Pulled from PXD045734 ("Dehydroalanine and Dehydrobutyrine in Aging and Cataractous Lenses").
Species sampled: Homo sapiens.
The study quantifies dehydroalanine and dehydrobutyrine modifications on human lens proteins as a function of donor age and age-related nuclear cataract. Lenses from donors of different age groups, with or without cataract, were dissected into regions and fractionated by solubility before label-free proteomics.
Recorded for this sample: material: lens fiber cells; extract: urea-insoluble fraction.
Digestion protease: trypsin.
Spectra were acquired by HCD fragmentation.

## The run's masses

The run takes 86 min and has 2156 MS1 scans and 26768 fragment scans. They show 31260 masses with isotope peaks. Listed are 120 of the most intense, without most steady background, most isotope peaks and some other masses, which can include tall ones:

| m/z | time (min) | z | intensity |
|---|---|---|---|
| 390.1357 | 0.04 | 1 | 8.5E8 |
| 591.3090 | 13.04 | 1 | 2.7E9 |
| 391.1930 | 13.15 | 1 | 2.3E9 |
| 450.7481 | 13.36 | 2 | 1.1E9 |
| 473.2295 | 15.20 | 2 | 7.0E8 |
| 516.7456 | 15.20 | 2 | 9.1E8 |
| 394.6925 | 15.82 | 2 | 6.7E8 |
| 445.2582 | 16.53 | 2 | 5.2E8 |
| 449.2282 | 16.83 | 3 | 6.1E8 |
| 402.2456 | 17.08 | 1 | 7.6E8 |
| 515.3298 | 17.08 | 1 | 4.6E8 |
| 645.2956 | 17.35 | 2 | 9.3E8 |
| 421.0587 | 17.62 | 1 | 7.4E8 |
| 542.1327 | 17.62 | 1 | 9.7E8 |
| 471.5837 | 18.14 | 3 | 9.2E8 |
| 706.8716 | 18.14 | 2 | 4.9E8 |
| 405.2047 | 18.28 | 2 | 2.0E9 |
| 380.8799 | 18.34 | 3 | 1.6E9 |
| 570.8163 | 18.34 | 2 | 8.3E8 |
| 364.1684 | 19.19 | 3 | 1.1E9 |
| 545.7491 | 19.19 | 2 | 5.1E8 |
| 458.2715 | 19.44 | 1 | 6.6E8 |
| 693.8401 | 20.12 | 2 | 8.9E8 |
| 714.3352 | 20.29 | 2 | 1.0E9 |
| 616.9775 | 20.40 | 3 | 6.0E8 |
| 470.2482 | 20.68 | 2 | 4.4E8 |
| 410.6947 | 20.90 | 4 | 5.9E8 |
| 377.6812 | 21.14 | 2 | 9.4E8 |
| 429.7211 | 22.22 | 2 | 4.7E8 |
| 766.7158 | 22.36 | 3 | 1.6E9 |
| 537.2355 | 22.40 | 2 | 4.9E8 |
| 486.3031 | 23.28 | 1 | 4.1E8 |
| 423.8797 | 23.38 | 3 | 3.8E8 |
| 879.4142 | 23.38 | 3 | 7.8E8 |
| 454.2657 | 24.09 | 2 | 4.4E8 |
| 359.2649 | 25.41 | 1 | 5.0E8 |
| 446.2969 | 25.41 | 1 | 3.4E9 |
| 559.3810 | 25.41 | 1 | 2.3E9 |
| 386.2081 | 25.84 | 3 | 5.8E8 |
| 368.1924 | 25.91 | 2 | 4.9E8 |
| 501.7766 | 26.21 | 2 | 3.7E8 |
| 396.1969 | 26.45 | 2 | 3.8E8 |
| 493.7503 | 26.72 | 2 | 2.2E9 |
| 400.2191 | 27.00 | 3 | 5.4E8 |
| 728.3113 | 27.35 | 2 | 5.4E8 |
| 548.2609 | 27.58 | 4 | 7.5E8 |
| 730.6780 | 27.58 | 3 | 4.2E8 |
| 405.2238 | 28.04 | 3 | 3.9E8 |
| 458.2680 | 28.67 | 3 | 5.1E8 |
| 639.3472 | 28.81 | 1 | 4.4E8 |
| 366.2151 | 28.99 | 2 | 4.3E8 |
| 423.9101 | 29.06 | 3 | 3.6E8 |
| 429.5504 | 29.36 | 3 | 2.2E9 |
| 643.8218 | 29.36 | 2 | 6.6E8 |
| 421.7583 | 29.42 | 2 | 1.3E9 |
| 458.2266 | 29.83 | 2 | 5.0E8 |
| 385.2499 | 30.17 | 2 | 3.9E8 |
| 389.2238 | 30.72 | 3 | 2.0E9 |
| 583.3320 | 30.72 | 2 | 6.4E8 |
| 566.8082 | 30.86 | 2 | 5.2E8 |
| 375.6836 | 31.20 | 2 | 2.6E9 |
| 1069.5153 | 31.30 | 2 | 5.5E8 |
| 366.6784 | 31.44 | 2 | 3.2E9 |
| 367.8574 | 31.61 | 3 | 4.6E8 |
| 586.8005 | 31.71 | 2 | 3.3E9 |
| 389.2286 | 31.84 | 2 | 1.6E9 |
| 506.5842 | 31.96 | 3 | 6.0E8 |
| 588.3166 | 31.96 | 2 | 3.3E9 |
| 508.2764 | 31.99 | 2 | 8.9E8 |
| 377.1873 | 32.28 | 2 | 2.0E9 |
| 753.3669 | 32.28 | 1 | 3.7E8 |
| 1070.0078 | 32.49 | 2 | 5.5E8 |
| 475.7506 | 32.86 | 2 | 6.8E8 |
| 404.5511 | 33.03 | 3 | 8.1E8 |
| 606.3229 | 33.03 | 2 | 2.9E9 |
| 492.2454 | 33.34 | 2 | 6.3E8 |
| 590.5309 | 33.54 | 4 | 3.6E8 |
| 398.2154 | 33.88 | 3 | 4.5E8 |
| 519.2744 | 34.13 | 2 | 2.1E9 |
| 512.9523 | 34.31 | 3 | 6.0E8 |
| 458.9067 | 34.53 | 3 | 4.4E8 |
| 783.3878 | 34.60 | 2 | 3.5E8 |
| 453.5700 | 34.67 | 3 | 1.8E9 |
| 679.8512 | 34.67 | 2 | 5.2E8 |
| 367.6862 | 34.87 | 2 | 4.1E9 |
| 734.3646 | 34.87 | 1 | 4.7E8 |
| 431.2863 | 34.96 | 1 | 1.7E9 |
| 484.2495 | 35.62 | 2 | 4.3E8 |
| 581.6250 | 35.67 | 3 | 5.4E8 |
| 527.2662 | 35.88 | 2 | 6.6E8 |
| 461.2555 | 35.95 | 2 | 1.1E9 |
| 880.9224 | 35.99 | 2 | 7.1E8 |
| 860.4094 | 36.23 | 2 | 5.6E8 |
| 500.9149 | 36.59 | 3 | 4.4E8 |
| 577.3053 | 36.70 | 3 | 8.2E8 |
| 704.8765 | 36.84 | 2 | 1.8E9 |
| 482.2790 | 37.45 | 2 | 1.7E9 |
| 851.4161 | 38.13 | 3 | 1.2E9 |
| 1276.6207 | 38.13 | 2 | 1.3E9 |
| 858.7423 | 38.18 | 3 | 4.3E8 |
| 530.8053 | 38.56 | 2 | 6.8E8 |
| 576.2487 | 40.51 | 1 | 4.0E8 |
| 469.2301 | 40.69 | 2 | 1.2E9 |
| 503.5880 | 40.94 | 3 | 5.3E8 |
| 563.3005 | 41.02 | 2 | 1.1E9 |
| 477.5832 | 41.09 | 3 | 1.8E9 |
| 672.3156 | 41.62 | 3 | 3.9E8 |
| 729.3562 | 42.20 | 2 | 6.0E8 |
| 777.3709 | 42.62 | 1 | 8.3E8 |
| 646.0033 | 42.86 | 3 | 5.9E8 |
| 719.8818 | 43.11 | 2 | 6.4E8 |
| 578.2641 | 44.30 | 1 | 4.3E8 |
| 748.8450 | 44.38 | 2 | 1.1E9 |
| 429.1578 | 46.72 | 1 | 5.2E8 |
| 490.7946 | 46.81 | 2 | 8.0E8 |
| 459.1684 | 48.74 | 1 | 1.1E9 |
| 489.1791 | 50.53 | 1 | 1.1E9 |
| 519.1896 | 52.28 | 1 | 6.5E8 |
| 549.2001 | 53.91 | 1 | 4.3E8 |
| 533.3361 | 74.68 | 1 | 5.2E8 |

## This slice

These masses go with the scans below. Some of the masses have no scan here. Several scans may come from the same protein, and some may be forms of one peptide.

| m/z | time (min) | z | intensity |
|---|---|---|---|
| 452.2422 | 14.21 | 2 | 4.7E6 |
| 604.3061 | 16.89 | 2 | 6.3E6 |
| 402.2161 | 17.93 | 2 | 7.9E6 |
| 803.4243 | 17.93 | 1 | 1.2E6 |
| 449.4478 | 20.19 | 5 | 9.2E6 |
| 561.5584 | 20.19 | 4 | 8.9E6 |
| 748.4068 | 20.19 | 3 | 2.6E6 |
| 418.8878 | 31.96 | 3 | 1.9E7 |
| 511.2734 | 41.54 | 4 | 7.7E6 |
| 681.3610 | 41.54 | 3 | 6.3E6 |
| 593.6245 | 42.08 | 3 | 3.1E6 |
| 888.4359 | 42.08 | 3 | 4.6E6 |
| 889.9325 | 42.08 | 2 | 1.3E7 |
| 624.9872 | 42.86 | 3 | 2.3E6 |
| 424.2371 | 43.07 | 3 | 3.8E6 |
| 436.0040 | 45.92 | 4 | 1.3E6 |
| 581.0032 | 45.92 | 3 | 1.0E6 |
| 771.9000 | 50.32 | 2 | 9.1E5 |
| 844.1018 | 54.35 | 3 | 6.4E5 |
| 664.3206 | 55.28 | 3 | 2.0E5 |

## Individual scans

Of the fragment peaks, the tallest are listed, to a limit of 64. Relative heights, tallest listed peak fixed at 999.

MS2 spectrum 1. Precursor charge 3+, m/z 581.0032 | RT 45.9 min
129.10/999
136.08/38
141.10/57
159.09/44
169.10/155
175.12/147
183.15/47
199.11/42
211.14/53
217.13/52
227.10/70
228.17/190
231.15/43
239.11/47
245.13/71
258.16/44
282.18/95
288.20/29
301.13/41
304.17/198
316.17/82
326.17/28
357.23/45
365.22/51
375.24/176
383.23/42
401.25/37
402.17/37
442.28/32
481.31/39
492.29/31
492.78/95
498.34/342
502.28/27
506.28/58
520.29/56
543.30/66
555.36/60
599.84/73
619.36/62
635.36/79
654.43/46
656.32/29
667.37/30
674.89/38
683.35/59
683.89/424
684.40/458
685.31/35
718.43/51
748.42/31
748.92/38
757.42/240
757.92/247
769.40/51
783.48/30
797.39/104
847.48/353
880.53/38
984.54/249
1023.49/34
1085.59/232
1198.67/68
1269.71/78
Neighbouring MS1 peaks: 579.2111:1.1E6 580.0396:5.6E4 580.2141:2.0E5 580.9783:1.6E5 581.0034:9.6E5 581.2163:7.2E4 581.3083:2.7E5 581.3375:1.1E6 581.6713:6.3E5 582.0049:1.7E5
Explained peaks:
* 683.89 = y11(2+)
* 847.48 = y6
* 498.34 = y4
* 984.54 = y7
* 757.92 = y12(2+) M+1
* 757.42 = y12(2+)
* 1085.59 = y8
* 228.17 = b2
* 375.24 = b3
* 169.10 = int(PA)
* 175.12 = y1
* 282.18 = int(PAL)
* 492.78 = y7(2+)
* 316.17 = int(FPA)
* 635.36 = y10(2+)
* 1269.71 = y10
* 599.84 = y9(2+)
* 245.13 = int(FP)
* 1198.67 = y9
* 543.30 = y8(2+)
* 683.35 = int(PALTHY)
* 141.10 = int(PA-28)
* 520.29 = b9-18(2+)
* 211.14 = b2-17
* 217.13 = int(FP-28)
* 239.11 = int(TH)
* 357.23 = b3-18
* 159.09 = imm. W
* 383.23 = int(PALT)
* 301.13 = int(HY)
* 481.31 = y4-17
* 136.08 = imm. Y
* 674.89 = y11-18(2+)
* 402.17 = int(THY)
* 288.20 = y2
Assignment: VKFPALTHYWPLIR (99%)
From: Mineralization regulator ANKH (ANKH, Q9HCJ1)

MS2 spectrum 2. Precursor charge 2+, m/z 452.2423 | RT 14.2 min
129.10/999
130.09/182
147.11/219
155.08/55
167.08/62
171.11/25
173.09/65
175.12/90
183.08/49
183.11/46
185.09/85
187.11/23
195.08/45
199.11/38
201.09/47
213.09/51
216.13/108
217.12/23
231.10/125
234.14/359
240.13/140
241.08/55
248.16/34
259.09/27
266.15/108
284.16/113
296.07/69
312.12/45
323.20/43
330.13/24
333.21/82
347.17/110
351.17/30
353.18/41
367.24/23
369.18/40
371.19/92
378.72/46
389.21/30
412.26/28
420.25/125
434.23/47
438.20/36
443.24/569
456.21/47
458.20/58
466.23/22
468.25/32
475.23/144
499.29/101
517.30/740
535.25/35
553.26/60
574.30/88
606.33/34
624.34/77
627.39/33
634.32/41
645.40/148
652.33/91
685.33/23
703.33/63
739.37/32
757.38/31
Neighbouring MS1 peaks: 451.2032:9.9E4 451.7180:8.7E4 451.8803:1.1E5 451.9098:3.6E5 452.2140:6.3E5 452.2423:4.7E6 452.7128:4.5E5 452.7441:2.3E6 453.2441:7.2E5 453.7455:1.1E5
Explained peaks:
* 129.10 = y1-18
* 517.30 = y5
* 443.24 = parent-18(2+)
* 234.14 = y2
* 147.11 = y1
* 130.09 = y1-17
* 645.40 = y6
* 231.10 = a2
* 420.25 = y4
* 284.16 = int(PSV)
* 266.15 = int(PSV-18)
* 216.13 = y2-18
* 499.29 = y5-18
* 371.19 = int(PSVS)
* 652.33 = b6-18
* 185.09 = int(PS)
* 333.21 = y3
* 167.08 = int(PS-18)
* 553.26 = b5-18
* 241.08 = b2-18
* 378.72 = y7-18(2+)
* 323.20 = y6(2+)
* 369.18 = b3-18
* 627.39 = y6-18
* 739.37 = b7-18
* 412.26 = int(KPSV)
* 259.09 = b2
* 187.11 = int(SV)
* 217.12 = y2-17
* 466.23 = b4-18
Assignment: EEKPSVSK (99%)
From: Band 4.1-like protein 2 (EPB41L2, O43491)

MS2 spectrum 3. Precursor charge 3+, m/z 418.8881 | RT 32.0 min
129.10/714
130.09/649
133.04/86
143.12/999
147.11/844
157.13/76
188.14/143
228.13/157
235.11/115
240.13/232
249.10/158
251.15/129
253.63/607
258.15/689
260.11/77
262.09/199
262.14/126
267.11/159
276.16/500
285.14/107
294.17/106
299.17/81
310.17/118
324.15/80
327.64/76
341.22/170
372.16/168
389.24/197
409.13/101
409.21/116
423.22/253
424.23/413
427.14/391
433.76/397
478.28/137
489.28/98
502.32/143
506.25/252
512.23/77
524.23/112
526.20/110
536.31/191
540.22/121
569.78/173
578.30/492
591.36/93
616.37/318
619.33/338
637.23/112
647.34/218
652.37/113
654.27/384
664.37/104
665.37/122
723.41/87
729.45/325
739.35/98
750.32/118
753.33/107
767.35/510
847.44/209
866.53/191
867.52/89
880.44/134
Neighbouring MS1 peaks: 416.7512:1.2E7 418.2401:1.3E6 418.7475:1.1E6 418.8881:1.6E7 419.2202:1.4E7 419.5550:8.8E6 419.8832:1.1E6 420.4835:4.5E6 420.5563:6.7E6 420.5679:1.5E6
Explained peaks:
* 147.11 = y1
* 129.10 = y1-18
* 258.15 = y2-18
* 130.09 = y1-17
* 276.16 = y2
* 578.30 = y9(2+)
* 433.76 = y7(2+)
* 427.14 = int(C(+57.02)EH)
* 729.45 = y6
* 616.37 = y5
* 389.24 = y3
* 569.78 = y9-17(2+)
* 341.22 = int(LNL)
* 502.32 = y4
* 478.28 = int(HLNL)
* 540.22 = int(C(+57.02)EHL)
* 526.20 = b4
* 753.33 = b6
* 409.13 = int(C(+57.02)EH-18)
* 489.28 = y8-18(2+)
* 133.04 = imm. C(cam)
* 260.11 = b2
Assignment: VC(+57.02)EHLNLLEK (99%)
From: Band 4.1-like protein 2 (EPB41L2, O43491) (or a close relative)
Likely co-fragmented peptide: HRPDLIDFDK, charge 3, m/z 419.22; its peaks: y2 262.14, b2 294.17, y3 409.21, b4 506.25, y4 524.23, b5 619.33, b7 847.44

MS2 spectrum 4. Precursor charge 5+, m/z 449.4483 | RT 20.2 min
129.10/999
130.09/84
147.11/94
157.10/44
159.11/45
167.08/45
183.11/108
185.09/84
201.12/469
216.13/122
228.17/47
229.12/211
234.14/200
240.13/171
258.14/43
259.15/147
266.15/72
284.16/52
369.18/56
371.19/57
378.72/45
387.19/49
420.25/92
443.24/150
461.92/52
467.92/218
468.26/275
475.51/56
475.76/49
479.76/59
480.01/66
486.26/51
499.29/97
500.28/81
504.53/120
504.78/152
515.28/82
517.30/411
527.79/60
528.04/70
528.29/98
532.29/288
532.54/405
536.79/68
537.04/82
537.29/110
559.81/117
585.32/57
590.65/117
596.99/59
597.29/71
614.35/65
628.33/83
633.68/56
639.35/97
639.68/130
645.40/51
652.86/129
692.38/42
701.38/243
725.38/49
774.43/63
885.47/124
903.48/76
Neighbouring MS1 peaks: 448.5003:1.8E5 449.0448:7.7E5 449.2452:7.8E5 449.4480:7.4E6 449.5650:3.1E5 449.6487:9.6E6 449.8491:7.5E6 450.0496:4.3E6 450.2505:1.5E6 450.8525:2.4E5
Against scan 2, the neutral mass is about 1339.74 Da heavier. Recurring here: that scan's y1, y2, y4 and y5.
Explained peaks:
* 129.10 = y1-18
* 201.12 = a2
* 517.30 = y5
* 468.26 = y13(3+) M+1
* 701.38 = y13(2+)
* 467.92 = y13(3+)
* 229.12 = b2
* 234.14 = y2
* 240.13 = int(KE-18)
* 443.24 = y8-18(2+)
* 259.15 = y5(2+)
* 639.68 = y17(3+) M+1
* 652.86 = y12(2+)
* 885.47 = y8-18
* 216.13 = y2-18
* 559.81 = y10(2+)
* 499.29 = y5-18
* 639.35 = y17(3+)
* 147.11 = y1
* 420.25 = y4
* 130.09 = y1-17
* 185.09 = int(PS)
* 628.33 = int(PSVSKE)
* 515.28 = int(KEEK)
* 903.48 = y8
* 774.43 = y7
* 371.19 = int(PSVS)
* 369.18 = int(KEE-18)
* 284.16 = b5-18(2+)
* 486.26 = int(EVKE)
* 387.19 = int(KEE)
* 228.17 = int(VK)
* 167.08 = int(PS-18)
* 378.72 = y7-18(2+)
* 157.10 = int(PS-28)
* 258.14 = int(KE)
* 692.38 = y13-18(2+)
Assignment: VEVKEEKPSVSKEEKPSVSK (99%)
From: Band 4.1-like protein 2 (EPB41L2, O43491)

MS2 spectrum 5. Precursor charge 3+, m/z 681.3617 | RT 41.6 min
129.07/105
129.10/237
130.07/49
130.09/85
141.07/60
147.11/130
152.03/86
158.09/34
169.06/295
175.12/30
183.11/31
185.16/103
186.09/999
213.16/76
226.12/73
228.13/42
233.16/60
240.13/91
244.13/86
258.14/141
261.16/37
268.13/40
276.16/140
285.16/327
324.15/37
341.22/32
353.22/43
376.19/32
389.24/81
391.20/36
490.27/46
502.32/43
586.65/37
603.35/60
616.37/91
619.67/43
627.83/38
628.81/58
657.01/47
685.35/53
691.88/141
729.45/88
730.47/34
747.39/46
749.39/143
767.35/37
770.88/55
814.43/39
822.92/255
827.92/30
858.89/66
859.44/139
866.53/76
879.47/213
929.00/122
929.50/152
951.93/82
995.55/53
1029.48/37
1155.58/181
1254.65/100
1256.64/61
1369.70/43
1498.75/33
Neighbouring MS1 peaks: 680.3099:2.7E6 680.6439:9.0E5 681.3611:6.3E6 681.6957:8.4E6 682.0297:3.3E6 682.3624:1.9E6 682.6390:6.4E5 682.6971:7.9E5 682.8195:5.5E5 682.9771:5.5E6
Against scan 3, this peptide measures about 787.42 Da heavier. The peaks in common include that scan's y1, y2, y3, y4, y5 and y6.
Explained peaks:
* 186.09 = b2
* 285.16 = b3
* 169.06 = b2-17
* 822.92 = y13(2+)
* 129.10 = y1-18
* 879.47 = y14(2+)
* 1155.58 = y9
* 929.50 = y15(2+) M+1
* 749.39 = y12(2+)
* 258.14 = y2-18
* 691.88 = y11(2+)
* 276.16 = y2
* 147.11 = y1
* 929.00 = y15(2+)
* 185.16 = int(VL-28)
* 1254.65 = y10
* 616.37 = y5
* 729.45 = y6
* 244.13 = int(DK)
* 130.09 = y1-17
* 389.24 = y3
* 213.16 = int(VL)
* 233.16 = int(LF-28)
* 770.88 = b13(2+)
* 995.55 = y8
* 490.27 = int(FDKV)
* 502.32 = y4
* 619.67 = y15(3+)
* 228.13 = int(QV)
* 268.13 = b3-17
* 627.83 = y10(2+)
* 586.65 = y14(3+)
* 261.16 = int(LF)
* 391.20 = int(FDK)
* 158.09 = a2
* 341.22 = int(QVL)
* 376.19 = int(LFD)
Assignment: GQVLFDKVC(+57.02)EHLNLLEK (99%)
From: Band 4.1-like protein 2 (EPB41L2, O43491) (or a close relative)

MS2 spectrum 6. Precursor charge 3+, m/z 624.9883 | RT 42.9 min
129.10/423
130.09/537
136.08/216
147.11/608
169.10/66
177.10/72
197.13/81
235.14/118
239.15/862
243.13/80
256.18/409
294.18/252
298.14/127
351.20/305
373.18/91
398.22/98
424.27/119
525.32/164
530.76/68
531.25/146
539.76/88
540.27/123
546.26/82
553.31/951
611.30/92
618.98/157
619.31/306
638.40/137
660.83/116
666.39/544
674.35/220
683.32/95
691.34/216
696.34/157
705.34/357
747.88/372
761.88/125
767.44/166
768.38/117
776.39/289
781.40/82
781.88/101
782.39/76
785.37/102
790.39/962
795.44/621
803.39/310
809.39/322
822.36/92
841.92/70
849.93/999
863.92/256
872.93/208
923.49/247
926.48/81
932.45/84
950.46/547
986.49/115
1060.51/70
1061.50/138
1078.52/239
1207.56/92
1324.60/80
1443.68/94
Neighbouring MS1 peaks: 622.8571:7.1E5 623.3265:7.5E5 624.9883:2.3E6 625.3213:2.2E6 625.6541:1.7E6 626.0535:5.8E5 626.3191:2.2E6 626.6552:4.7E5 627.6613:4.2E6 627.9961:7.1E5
Explained peaks:
* 790.39 = b14(2+)
* 553.31 = b5
* 239.15 = b2-17
* 795.44 = b7
* 147.11 = y1
* 950.46 = y8
* 666.39 = b6
* 130.09 = y1-17
* 129.10 = y1-18
* 256.18 = b2
* 705.34 = b12(2+)
* 809.39 = y14(2+)
* 803.39 = y7
* 619.31 = parent-17(3+)
* 351.20 = y3
* 863.92 = b15(2+)
* 294.18 = y2
* 923.49 = b8
* 1078.52 = y9
* 767.44 = a7
* 525.32 = a5
* 696.34 = b12-18(2+)
* 618.98 = parent-18(3+)
* 531.25 = y9-17(2+)
* 1061.50 = y9-17
* 638.40 = a6
* 298.14 = int(PAE)
* 761.88 = b13(2+)
* 540.27 = int(PAELE)
* 424.27 = b4
* 660.83 = y11(2+)
* 785.37 = y7-18
* 781.88 = b14-17(2+)
* 398.22 = b7(2+)
* 611.30 = b10(2+)
* 1207.56 = y10
* 539.76 = y9(2+)
* 932.45 = y8-18
* 243.13 = int(EL)
* 1060.51 = y9-18
* 530.76 = y9-18(2+)
* 169.10 = int(PA)
Assignment: VRPAELEQFESTIGFK, carrying a sodium ion in place of a proton (+21.982 Da) at an undetermined site (90%)
From: Band 4.1-like protein 2 (EPB41L2, O43491)

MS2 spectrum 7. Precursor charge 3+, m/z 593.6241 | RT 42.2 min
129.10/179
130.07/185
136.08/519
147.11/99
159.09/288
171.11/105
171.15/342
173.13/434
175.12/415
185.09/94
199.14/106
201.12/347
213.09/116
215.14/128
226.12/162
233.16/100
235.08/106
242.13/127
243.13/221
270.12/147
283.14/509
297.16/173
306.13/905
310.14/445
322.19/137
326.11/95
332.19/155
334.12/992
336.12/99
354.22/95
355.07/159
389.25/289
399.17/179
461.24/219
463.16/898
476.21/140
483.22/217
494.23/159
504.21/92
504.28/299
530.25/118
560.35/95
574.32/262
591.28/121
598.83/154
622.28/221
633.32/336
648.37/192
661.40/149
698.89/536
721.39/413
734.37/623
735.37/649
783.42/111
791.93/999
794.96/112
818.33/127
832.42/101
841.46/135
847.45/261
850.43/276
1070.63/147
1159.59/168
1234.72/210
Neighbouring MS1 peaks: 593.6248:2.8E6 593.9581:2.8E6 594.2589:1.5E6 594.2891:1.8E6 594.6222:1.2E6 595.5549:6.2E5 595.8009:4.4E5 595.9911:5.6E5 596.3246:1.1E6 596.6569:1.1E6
Explained peaks:
* 734.37 = y6
* 136.08 = imm. Y
* 283.14 = a2
* 310.14 = int(PPD)
* 175.12 = y1
* 633.32 = y5
* 504.28 = y4
* 389.25 = y3
* 847.45 = y7
* 622.28 = int(PPDPSQ)
* 1159.59 = y10
* 494.23 = int(PPDPS)
Assignment: FYPPDPSQLTEDITR (99%)
From: Band 4.1-like protein 2 (EPB41L2, O43491)

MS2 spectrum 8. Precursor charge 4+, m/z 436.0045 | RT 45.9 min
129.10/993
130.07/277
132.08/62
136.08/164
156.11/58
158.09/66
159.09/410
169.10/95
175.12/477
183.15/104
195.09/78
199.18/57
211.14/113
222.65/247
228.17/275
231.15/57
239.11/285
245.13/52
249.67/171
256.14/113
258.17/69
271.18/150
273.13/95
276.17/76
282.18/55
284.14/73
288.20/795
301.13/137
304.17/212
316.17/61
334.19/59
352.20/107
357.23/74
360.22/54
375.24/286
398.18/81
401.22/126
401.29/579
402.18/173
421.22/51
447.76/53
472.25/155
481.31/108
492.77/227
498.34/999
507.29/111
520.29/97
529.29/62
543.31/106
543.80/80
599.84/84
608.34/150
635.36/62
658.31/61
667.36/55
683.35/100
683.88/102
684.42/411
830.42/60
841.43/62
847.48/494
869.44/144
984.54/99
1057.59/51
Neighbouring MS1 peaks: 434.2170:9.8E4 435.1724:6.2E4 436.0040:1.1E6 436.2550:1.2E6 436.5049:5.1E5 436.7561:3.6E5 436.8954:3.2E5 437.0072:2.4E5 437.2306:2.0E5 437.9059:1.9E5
The same neutral mass as scan 1, at another charge and at about the same time. Shared peaks include scan 1's y2, y4, y6, y7, y7(2+), y9(2+), y10(2+) and y11(2+).
Explained peaks:
* 498.34 = y4
* 288.20 = y2
* 401.29 = y3
* 847.48 = y6
* 175.12 = y1
* 684.42 = y5
* 159.09 = imm. W
* 375.24 = b3
* 239.11 = int(TH)
* 228.17 = b2
* 492.77 = y7(2+)
* 402.18 = int(THY)
* 249.67 = y4(2+)
* 136.08 = imm. Y
* 271.18 = y2-17
* 301.13 = int(HY)
* 256.14 = int(WP-28)
* 211.14 = b2-17
* 481.31 = y4-17
* 352.20 = int(LTH)
* 683.88 = y11(2+)
* 683.35 = int(PALTHY)
* 984.54 = y7
* 520.29 = b9-18(2+)
* 273.13 = int(HY-28)
* 169.10 = int(PA)
* 599.84 = y9(2+)
* 276.17 = int(KF)
* 357.23 = b3-18
* 284.14 = int(WP)
* 158.09 = y1-17
* 635.36 = y10(2+)
* 529.29 = b9(2+)
* 316.17 = int(FPA)
* 334.19 = int(LTH-18)
* 282.18 = int(PAL)
* 447.76 = b8(2+)
* 245.13 = int(FP)
* 1057.59 = b9
Assignment: VKFPALTHYWPLIR (98%)
From: Mineralization regulator ANKH (ANKH, Q9HCJ1)

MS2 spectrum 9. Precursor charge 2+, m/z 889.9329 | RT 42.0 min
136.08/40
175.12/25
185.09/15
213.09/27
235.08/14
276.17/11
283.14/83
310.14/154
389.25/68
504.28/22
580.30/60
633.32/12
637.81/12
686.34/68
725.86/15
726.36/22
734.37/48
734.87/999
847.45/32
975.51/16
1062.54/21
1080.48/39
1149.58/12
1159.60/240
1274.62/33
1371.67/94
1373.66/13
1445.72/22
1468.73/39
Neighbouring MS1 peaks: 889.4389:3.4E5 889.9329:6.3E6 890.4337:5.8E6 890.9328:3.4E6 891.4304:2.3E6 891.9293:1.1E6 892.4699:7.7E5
Same neutral mass as scan 7, in a different charge state and at about the same time. Shared peaks include that scan's y1, y3, y4, y5, y6, y7 and y10.
Explained peaks:
* 734.87 = y13(2+)
* 1159.60 = y10
* 310.14 = int(PPD)
* 1371.67 = y12
* 283.14 = a2
* 686.34 = y12(2+)
* 389.25 = y3
* 580.30 = y10(2+)
* 734.37 = y6
* 136.08 = imm. Y
* 1468.73 = y13
* 1274.62 = y11
* 847.45 = y7
* 213.09 = int(PD)
* 175.12 = y1
* 504.28 = y4
* 726.36 = y13-17(2+)
* 1062.54 = y9
* 975.51 = y8
* 185.09 = int(PS)
* 725.86 = y13-18(2+)
* 633.32 = y5
* 637.81 = y11(2+)
* 276.17 = y2
Assignment: FYPPDPSQLTEDITR (99%)
From: Band 4.1-like protein 2 (EPB41L2, O43491)

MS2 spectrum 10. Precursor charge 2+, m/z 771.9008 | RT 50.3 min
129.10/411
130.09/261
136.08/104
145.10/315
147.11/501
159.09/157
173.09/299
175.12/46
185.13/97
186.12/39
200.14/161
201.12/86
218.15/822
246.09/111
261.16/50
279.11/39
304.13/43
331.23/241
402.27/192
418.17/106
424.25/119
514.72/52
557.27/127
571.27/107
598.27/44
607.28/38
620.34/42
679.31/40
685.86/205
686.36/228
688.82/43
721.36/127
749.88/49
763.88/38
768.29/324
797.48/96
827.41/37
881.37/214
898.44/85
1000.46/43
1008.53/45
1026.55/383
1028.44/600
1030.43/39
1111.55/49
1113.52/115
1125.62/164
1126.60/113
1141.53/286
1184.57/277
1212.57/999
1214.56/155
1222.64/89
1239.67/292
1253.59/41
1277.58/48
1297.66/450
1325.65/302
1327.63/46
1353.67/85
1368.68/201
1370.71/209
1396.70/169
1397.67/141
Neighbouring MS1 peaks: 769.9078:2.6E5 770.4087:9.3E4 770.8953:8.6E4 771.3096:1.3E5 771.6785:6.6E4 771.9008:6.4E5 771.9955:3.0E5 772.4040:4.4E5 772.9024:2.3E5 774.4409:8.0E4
Explained peaks:
* 1212.57 = b11
* 218.15 = y2
* 1028.44 = b9
* 147.11 = y1
* 1297.66 = a12
* 129.10 = y1-18
* 1026.55 = y9
* 768.29 = b7
* 145.10 = a2
* 1325.65 = b12
* 173.09 = b2
* 1239.67 = y11
* 1141.53 = b10
* 1184.57 = a11
* 130.09 = y1-17
* 331.23 = y3
* 686.36 = y12(2+) M+1
* 881.37 = b8
* 1370.71 = y12
* 685.86 = y12(2+)
* 402.27 = y4
* 1396.70 = b13
* 1125.62 = y10
* 200.14 = y2-18
* 721.36 = y13(2+)
* 246.09 = int(MN)
* 418.17 = b4
* 185.13 = int(LA)
* 1222.64 = y11-17
* 201.12 = y2-17
* 1353.67 = y12-17
* 261.16 = int(LF)
* 1008.53 = y9-18
* 304.13 = b3
* 620.34 = y11(2+)
Assignment: TAMNVNDLFLAIAK + a sodium ion in place of a proton (+21.982 Da) (site open) (90%)
From: Ras-related protein Rab-5B (RAB5B, P61020)

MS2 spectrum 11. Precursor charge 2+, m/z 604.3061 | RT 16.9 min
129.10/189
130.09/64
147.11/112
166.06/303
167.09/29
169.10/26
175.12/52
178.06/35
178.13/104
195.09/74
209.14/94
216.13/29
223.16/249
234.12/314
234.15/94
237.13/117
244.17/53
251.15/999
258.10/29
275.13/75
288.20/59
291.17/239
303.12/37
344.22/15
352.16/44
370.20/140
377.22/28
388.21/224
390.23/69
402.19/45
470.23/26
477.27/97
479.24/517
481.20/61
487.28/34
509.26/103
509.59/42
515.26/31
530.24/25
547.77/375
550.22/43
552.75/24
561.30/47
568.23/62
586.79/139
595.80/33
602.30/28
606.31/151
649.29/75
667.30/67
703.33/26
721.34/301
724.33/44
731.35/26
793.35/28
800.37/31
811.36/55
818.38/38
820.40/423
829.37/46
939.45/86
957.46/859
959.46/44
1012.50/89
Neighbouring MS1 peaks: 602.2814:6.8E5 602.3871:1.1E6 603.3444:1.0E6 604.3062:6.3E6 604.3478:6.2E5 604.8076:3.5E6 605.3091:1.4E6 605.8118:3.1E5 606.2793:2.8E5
Explained peaks:
* 251.15 = b2
* 957.46 = y9
* 479.24 = y9(2+)
* 820.40 = y8
* 547.77 = y10(2+)
* 721.34 = y7
* 223.16 = a2
* 291.17 = y3
* 388.21 = b3
* 129.10 = y1-18
* 606.31 = y6
* 370.20 = b3-18
* 237.13 = int(HV)
* 147.11 = y1
* 477.27 = y5
* 209.14 = int(HV-28)
* 234.15 = y2
* 939.45 = y9-18
* 275.13 = int(HH)
* 390.23 = y4
* 130.09 = y1-17
* 481.20 = int(HVDE)
* 402.19 = y8-17(2+)
* 352.16 = int(HVD)
* 818.38 = b7
* 487.28 = b4
* 595.80 = parent-17(2+)
* 800.37 = b7-18
* 216.13 = y2-18
* 602.30 = b5
* 470.23 = y9-18(2+)
* 703.33 = y7-18
* 731.35 = b6
Assignment: LHHVDESVGSK (99%)
From: Mineralization regulator ANKH (ANKH, Q9HCJ1)

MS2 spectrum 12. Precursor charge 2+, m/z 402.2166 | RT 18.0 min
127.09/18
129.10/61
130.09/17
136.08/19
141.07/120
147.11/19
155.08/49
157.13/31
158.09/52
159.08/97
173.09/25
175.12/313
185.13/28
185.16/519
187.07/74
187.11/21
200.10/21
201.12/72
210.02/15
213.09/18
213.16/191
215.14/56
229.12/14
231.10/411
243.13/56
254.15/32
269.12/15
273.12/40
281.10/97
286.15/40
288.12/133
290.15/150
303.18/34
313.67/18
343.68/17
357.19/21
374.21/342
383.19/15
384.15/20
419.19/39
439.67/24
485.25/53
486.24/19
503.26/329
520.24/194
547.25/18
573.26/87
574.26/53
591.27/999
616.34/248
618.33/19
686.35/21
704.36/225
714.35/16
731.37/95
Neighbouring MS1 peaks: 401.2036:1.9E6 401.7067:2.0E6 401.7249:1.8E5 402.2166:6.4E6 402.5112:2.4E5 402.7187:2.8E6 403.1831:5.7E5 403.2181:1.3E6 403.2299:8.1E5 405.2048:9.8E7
Explained peaks:
* 591.27 = y5
* 185.16 = a2
* 231.10 = int(TE)
* 175.12 = y1
* 704.36 = y6
* 520.24 = y4
* 213.16 = b2
* 290.15 = y2
* 573.26 = y5-18
* 158.09 = y1-17
* 155.08 = int(AT-18)
* 273.12 = y2-17
* 419.19 = y3
* 157.13 = int(LA-28)
* 185.13 = int(LA)
* 173.09 = int(AT)
* 686.35 = y6-18
* 213.09 = int(TE-18)
* 343.68 = y6-18(2+)
Assignment: VLATEDR (99%)
From: Ras-related protein Rab-9A (RAB9A, P51151)

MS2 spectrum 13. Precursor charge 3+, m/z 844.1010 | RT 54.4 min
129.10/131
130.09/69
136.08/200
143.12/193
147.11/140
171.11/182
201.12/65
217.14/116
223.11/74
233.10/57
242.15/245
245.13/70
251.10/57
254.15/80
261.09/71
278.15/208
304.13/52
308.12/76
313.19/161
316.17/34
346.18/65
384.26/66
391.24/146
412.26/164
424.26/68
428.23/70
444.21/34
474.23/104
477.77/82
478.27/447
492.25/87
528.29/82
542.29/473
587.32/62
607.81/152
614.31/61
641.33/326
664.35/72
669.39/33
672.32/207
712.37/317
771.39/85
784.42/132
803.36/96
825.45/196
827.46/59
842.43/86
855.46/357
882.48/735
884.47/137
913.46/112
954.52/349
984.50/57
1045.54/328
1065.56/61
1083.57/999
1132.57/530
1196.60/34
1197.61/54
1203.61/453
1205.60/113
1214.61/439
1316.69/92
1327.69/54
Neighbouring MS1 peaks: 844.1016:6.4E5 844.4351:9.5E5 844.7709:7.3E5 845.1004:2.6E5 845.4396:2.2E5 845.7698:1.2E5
Explained peaks:
* 1083.57 = b11
* 882.48 = y8
* 1132.57 = y10
* 542.29 = b11(2+)
* 1203.61 = y11
* 478.27 = y4
* 1214.61 = b12
* 855.46 = b9
* 954.52 = b10
* 1045.54 = y9
* 641.33 = y5
* 712.37 = y6
* 242.15 = b3
* 278.15 = y2
* 136.08 = imm. Y
* 825.45 = y7
* 143.12 = a2
* 171.11 = b2
* 412.26 = b5
* 313.19 = b4
* 607.81 = b12(2+)
* 391.24 = y3
* 147.11 = y1
* 784.42 = b8
* 129.10 = y1-18
* 217.14 = int(ML-28)
* 1316.69 = y12
* 477.77 = b10(2+)
* 308.12 = int(SYG)
* 223.11 = int(SY-28)
* 664.35 = b13(2+)
* 261.09 = int(EM)
* 245.13 = int(ML)
* 428.23 = b9(2+)
* 130.09 = y1-17
* 384.26 = a5
* 201.12 = int(SL)
* 1065.56 = b11-18
* 251.10 = int(SY)
* 233.10 = int(EM-28)
* 1327.69 = b13
* 444.21 = int(KEDA)
* 316.17 = int(MLA)
* 1196.60 = b12-18
* 669.39 = b7
Assignment: GIAAVKEDAVEMLASYGLAYSLMK (99%)
From: Mineralization regulator ANKH (ANKH, Q9HCJ1)

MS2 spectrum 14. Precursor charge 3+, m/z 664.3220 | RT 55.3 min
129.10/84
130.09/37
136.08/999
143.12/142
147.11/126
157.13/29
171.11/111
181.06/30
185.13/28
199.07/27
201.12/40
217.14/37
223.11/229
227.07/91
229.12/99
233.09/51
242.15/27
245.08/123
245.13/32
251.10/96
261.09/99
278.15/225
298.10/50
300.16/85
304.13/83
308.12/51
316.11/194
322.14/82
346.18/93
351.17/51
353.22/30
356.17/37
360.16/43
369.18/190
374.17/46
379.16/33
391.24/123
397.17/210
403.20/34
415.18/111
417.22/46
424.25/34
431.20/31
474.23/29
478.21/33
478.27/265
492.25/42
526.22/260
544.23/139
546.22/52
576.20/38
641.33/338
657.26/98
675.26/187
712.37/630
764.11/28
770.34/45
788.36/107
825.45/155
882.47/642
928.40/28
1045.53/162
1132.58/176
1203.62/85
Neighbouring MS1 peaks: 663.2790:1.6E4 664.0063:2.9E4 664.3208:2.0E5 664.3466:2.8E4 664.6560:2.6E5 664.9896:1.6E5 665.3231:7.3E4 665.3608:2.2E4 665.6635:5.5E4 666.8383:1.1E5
Relative to scan 13, this peptide measures about 539.34 Da lighter. Shared peaks include scan 13's y4, y5, y6, y7, y8, y9, y10 and y11. Moved by the same mass: that scan's b8 to 245.08 (b2 here), b9 to 316.11 (b3 here), b10 to 415.18 (b4 here), b11 to 544.23 (b5 here), b12 to 675.26 (b6 here).
Explained peaks:
* 136.08 = imm. Y
* 882.47 = y8
* 712.37 = y6
* 641.33 = y5
* 478.27 = y4
* 526.22 = b5-18
* 223.11 = int(SY-28)
* 278.15 = y2
* 397.17 = b4-18
* 316.11 = b3
* 675.26 = b6
* 1132.58 = y10
* 1045.53 = y9
* 825.45 = y7
* 143.12 = int(AV-28)
* 544.23 = b5
* 147.11 = y1
* 245.08 = b2
* 391.24 = y3
* 171.11 = int(AV)
* 415.18 = b4
* 788.36 = b7
* 229.12 = int(VE)
* 261.09 = int(EM)
* 657.26 = b6-18
* 251.10 = int(SY)
* 227.07 = b2-18
* 300.16 = int(AVE)
* 1203.62 = y11
* 129.10 = y1-18
* 304.13 = int(ASY-18)
* 322.14 = int(ASY)
* 233.09 = int(EM-28)
* 308.12 = int(SYG)
* 298.10 = b3-18
* 374.17 = int(EML)
* 770.34 = b7-18
* 360.16 = int(VEM)
* 201.12 = int(SL)
* 130.09 = y1-17
* 356.17 = int(EML-18)
* 217.14 = int(ML-28)
* 403.20 = int(MLAS)
* 379.16 = int(ASYG)
* 245.13 = int(ML)
* 431.20 = int(AVEM)
* 157.13 = int(LA-28)
* 185.13 = int(LA)
* 928.40 = b9-18
* 242.15 = int(GLA)
Assignment: EDAVEMLASYGLAYSLMK (99%)
From: Mineralization regulator ANKH (ANKH, Q9HCJ1)

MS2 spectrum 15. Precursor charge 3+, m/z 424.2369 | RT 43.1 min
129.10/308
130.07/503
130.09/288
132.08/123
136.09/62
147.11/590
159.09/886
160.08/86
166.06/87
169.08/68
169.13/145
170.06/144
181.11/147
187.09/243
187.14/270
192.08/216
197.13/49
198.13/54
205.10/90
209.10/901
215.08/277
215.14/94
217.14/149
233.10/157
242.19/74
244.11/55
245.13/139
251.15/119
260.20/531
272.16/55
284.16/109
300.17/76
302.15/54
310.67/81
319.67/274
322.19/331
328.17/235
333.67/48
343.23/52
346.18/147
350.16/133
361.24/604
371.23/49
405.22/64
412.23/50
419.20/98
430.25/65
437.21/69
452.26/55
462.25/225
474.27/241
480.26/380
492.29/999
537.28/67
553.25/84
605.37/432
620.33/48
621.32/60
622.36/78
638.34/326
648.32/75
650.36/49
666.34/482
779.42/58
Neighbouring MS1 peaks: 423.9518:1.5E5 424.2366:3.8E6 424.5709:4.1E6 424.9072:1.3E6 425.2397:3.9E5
Explained peaks:
* 492.29 = y4
* 209.10 = b2
* 159.09 = imm. W
* 361.24 = y3
* 147.11 = y1
* 260.20 = y2
* 666.34 = b6
* 605.37 = y5
* 480.26 = b5
* 322.19 = b3
* 638.34 = a6
* 129.10 = y1-18
* 130.09 = y1-17
* 215.08 = int(MT-18)
* 187.14 = int(LT-28)
* 474.27 = y4-18
* 328.17 = int(LMT-18)
* 462.25 = b5-18
* 233.10 = int(MT)
* 217.14 = int(LM-28)
* 346.18 = int(LMT)
* 181.11 = a2
* 245.13 = int(LM)
* 251.15 = int(HL)
* 215.14 = int(LT)
* 205.10 = int(MT-28)
* 648.32 = b6-18
* 242.19 = y2-18
* 405.22 = b4-18
* 779.42 = b7
* 244.11 = int(GW)
* 452.26 = a5
* 272.16 = int(LTG)
* 343.23 = y3-18
* 197.13 = int(LT-18)
* 333.67 = b6(2+)
Assignment: AHLTGWLMTLK (99%)
From: Mineralization regulator ANKH (ANKH, Q9HCJ1)

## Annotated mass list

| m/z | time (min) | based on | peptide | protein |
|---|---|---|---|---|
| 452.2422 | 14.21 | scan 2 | EEKPSVSK | EPB41L2 |
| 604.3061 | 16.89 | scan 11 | LHHVDESVGSK | ANKH |
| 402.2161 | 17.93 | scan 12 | VLATEDR | RAB9A |
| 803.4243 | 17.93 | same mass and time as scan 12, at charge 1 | VLATEDR | RAB9A |
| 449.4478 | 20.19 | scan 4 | VEVKEEKPSVSKEEKPSVSK | EPB41L2 |
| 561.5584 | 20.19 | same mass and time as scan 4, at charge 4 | VEVKEEKPSVSKEEKPSVSK | EPB41L2 |
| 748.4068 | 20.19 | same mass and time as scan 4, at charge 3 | VEVKEEKPSVSKEEKPSVSK | EPB41L2 |
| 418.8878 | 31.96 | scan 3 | VC(+57.02)EHLNLLEK | EPB41L2 (or a close relative) |
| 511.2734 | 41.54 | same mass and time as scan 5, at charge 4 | GQVLFDKVC(+57.02)EHLNLLEK | EPB41L2 (or a close relative) |
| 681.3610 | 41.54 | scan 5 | GQVLFDKVC(+57.02)EHLNLLEK | EPB41L2 (or a close relative) |
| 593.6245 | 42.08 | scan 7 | FYPPDPSQLTEDITR | EPB41L2 |
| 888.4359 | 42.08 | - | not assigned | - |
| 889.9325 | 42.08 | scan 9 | FYPPDPSQLTEDITR | EPB41L2 |
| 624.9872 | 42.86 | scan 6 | VRPAELEQFESTIGFK with a sodium ion in place of a proton (+21.982 Da) (unlocalised) | EPB41L2 |
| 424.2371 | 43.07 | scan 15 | AHLTGWLMTLK | ANKH |
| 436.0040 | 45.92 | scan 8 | VKFPALTHYWPLIR | ANKH |
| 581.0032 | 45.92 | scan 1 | VKFPALTHYWPLIR | ANKH |
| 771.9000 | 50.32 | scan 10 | TAMNVNDLFLAIAK with a sodium ion in place of a proton (+21.982 Da) (unlocalised) | RAB5B |
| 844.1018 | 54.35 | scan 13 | GIAAVKEDAVEMLASYGLAYSLMK | ANKH |
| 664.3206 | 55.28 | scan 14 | EDAVEMLASYGLAYSLMK | ANKH |

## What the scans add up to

- Scans 1, 8, 11, 13, 14 and 15: 5 peptides of Mineralization regulator ANKH (ANKH, Q9HCJ1). These scans cover residues 2-15, 37-60, 117-127 and 385-395 of its 492 residues.
- Scans 2, 3, 4, 5, 6, 7 and 9: 6 peptides of Band 4.1-like protein 2 (EPB41L2, O43491). These scans cover residues 141-160, 240-256, 296-310 and 459-474 of its 1005 residues. 2 of the peptides could also come from a close relative.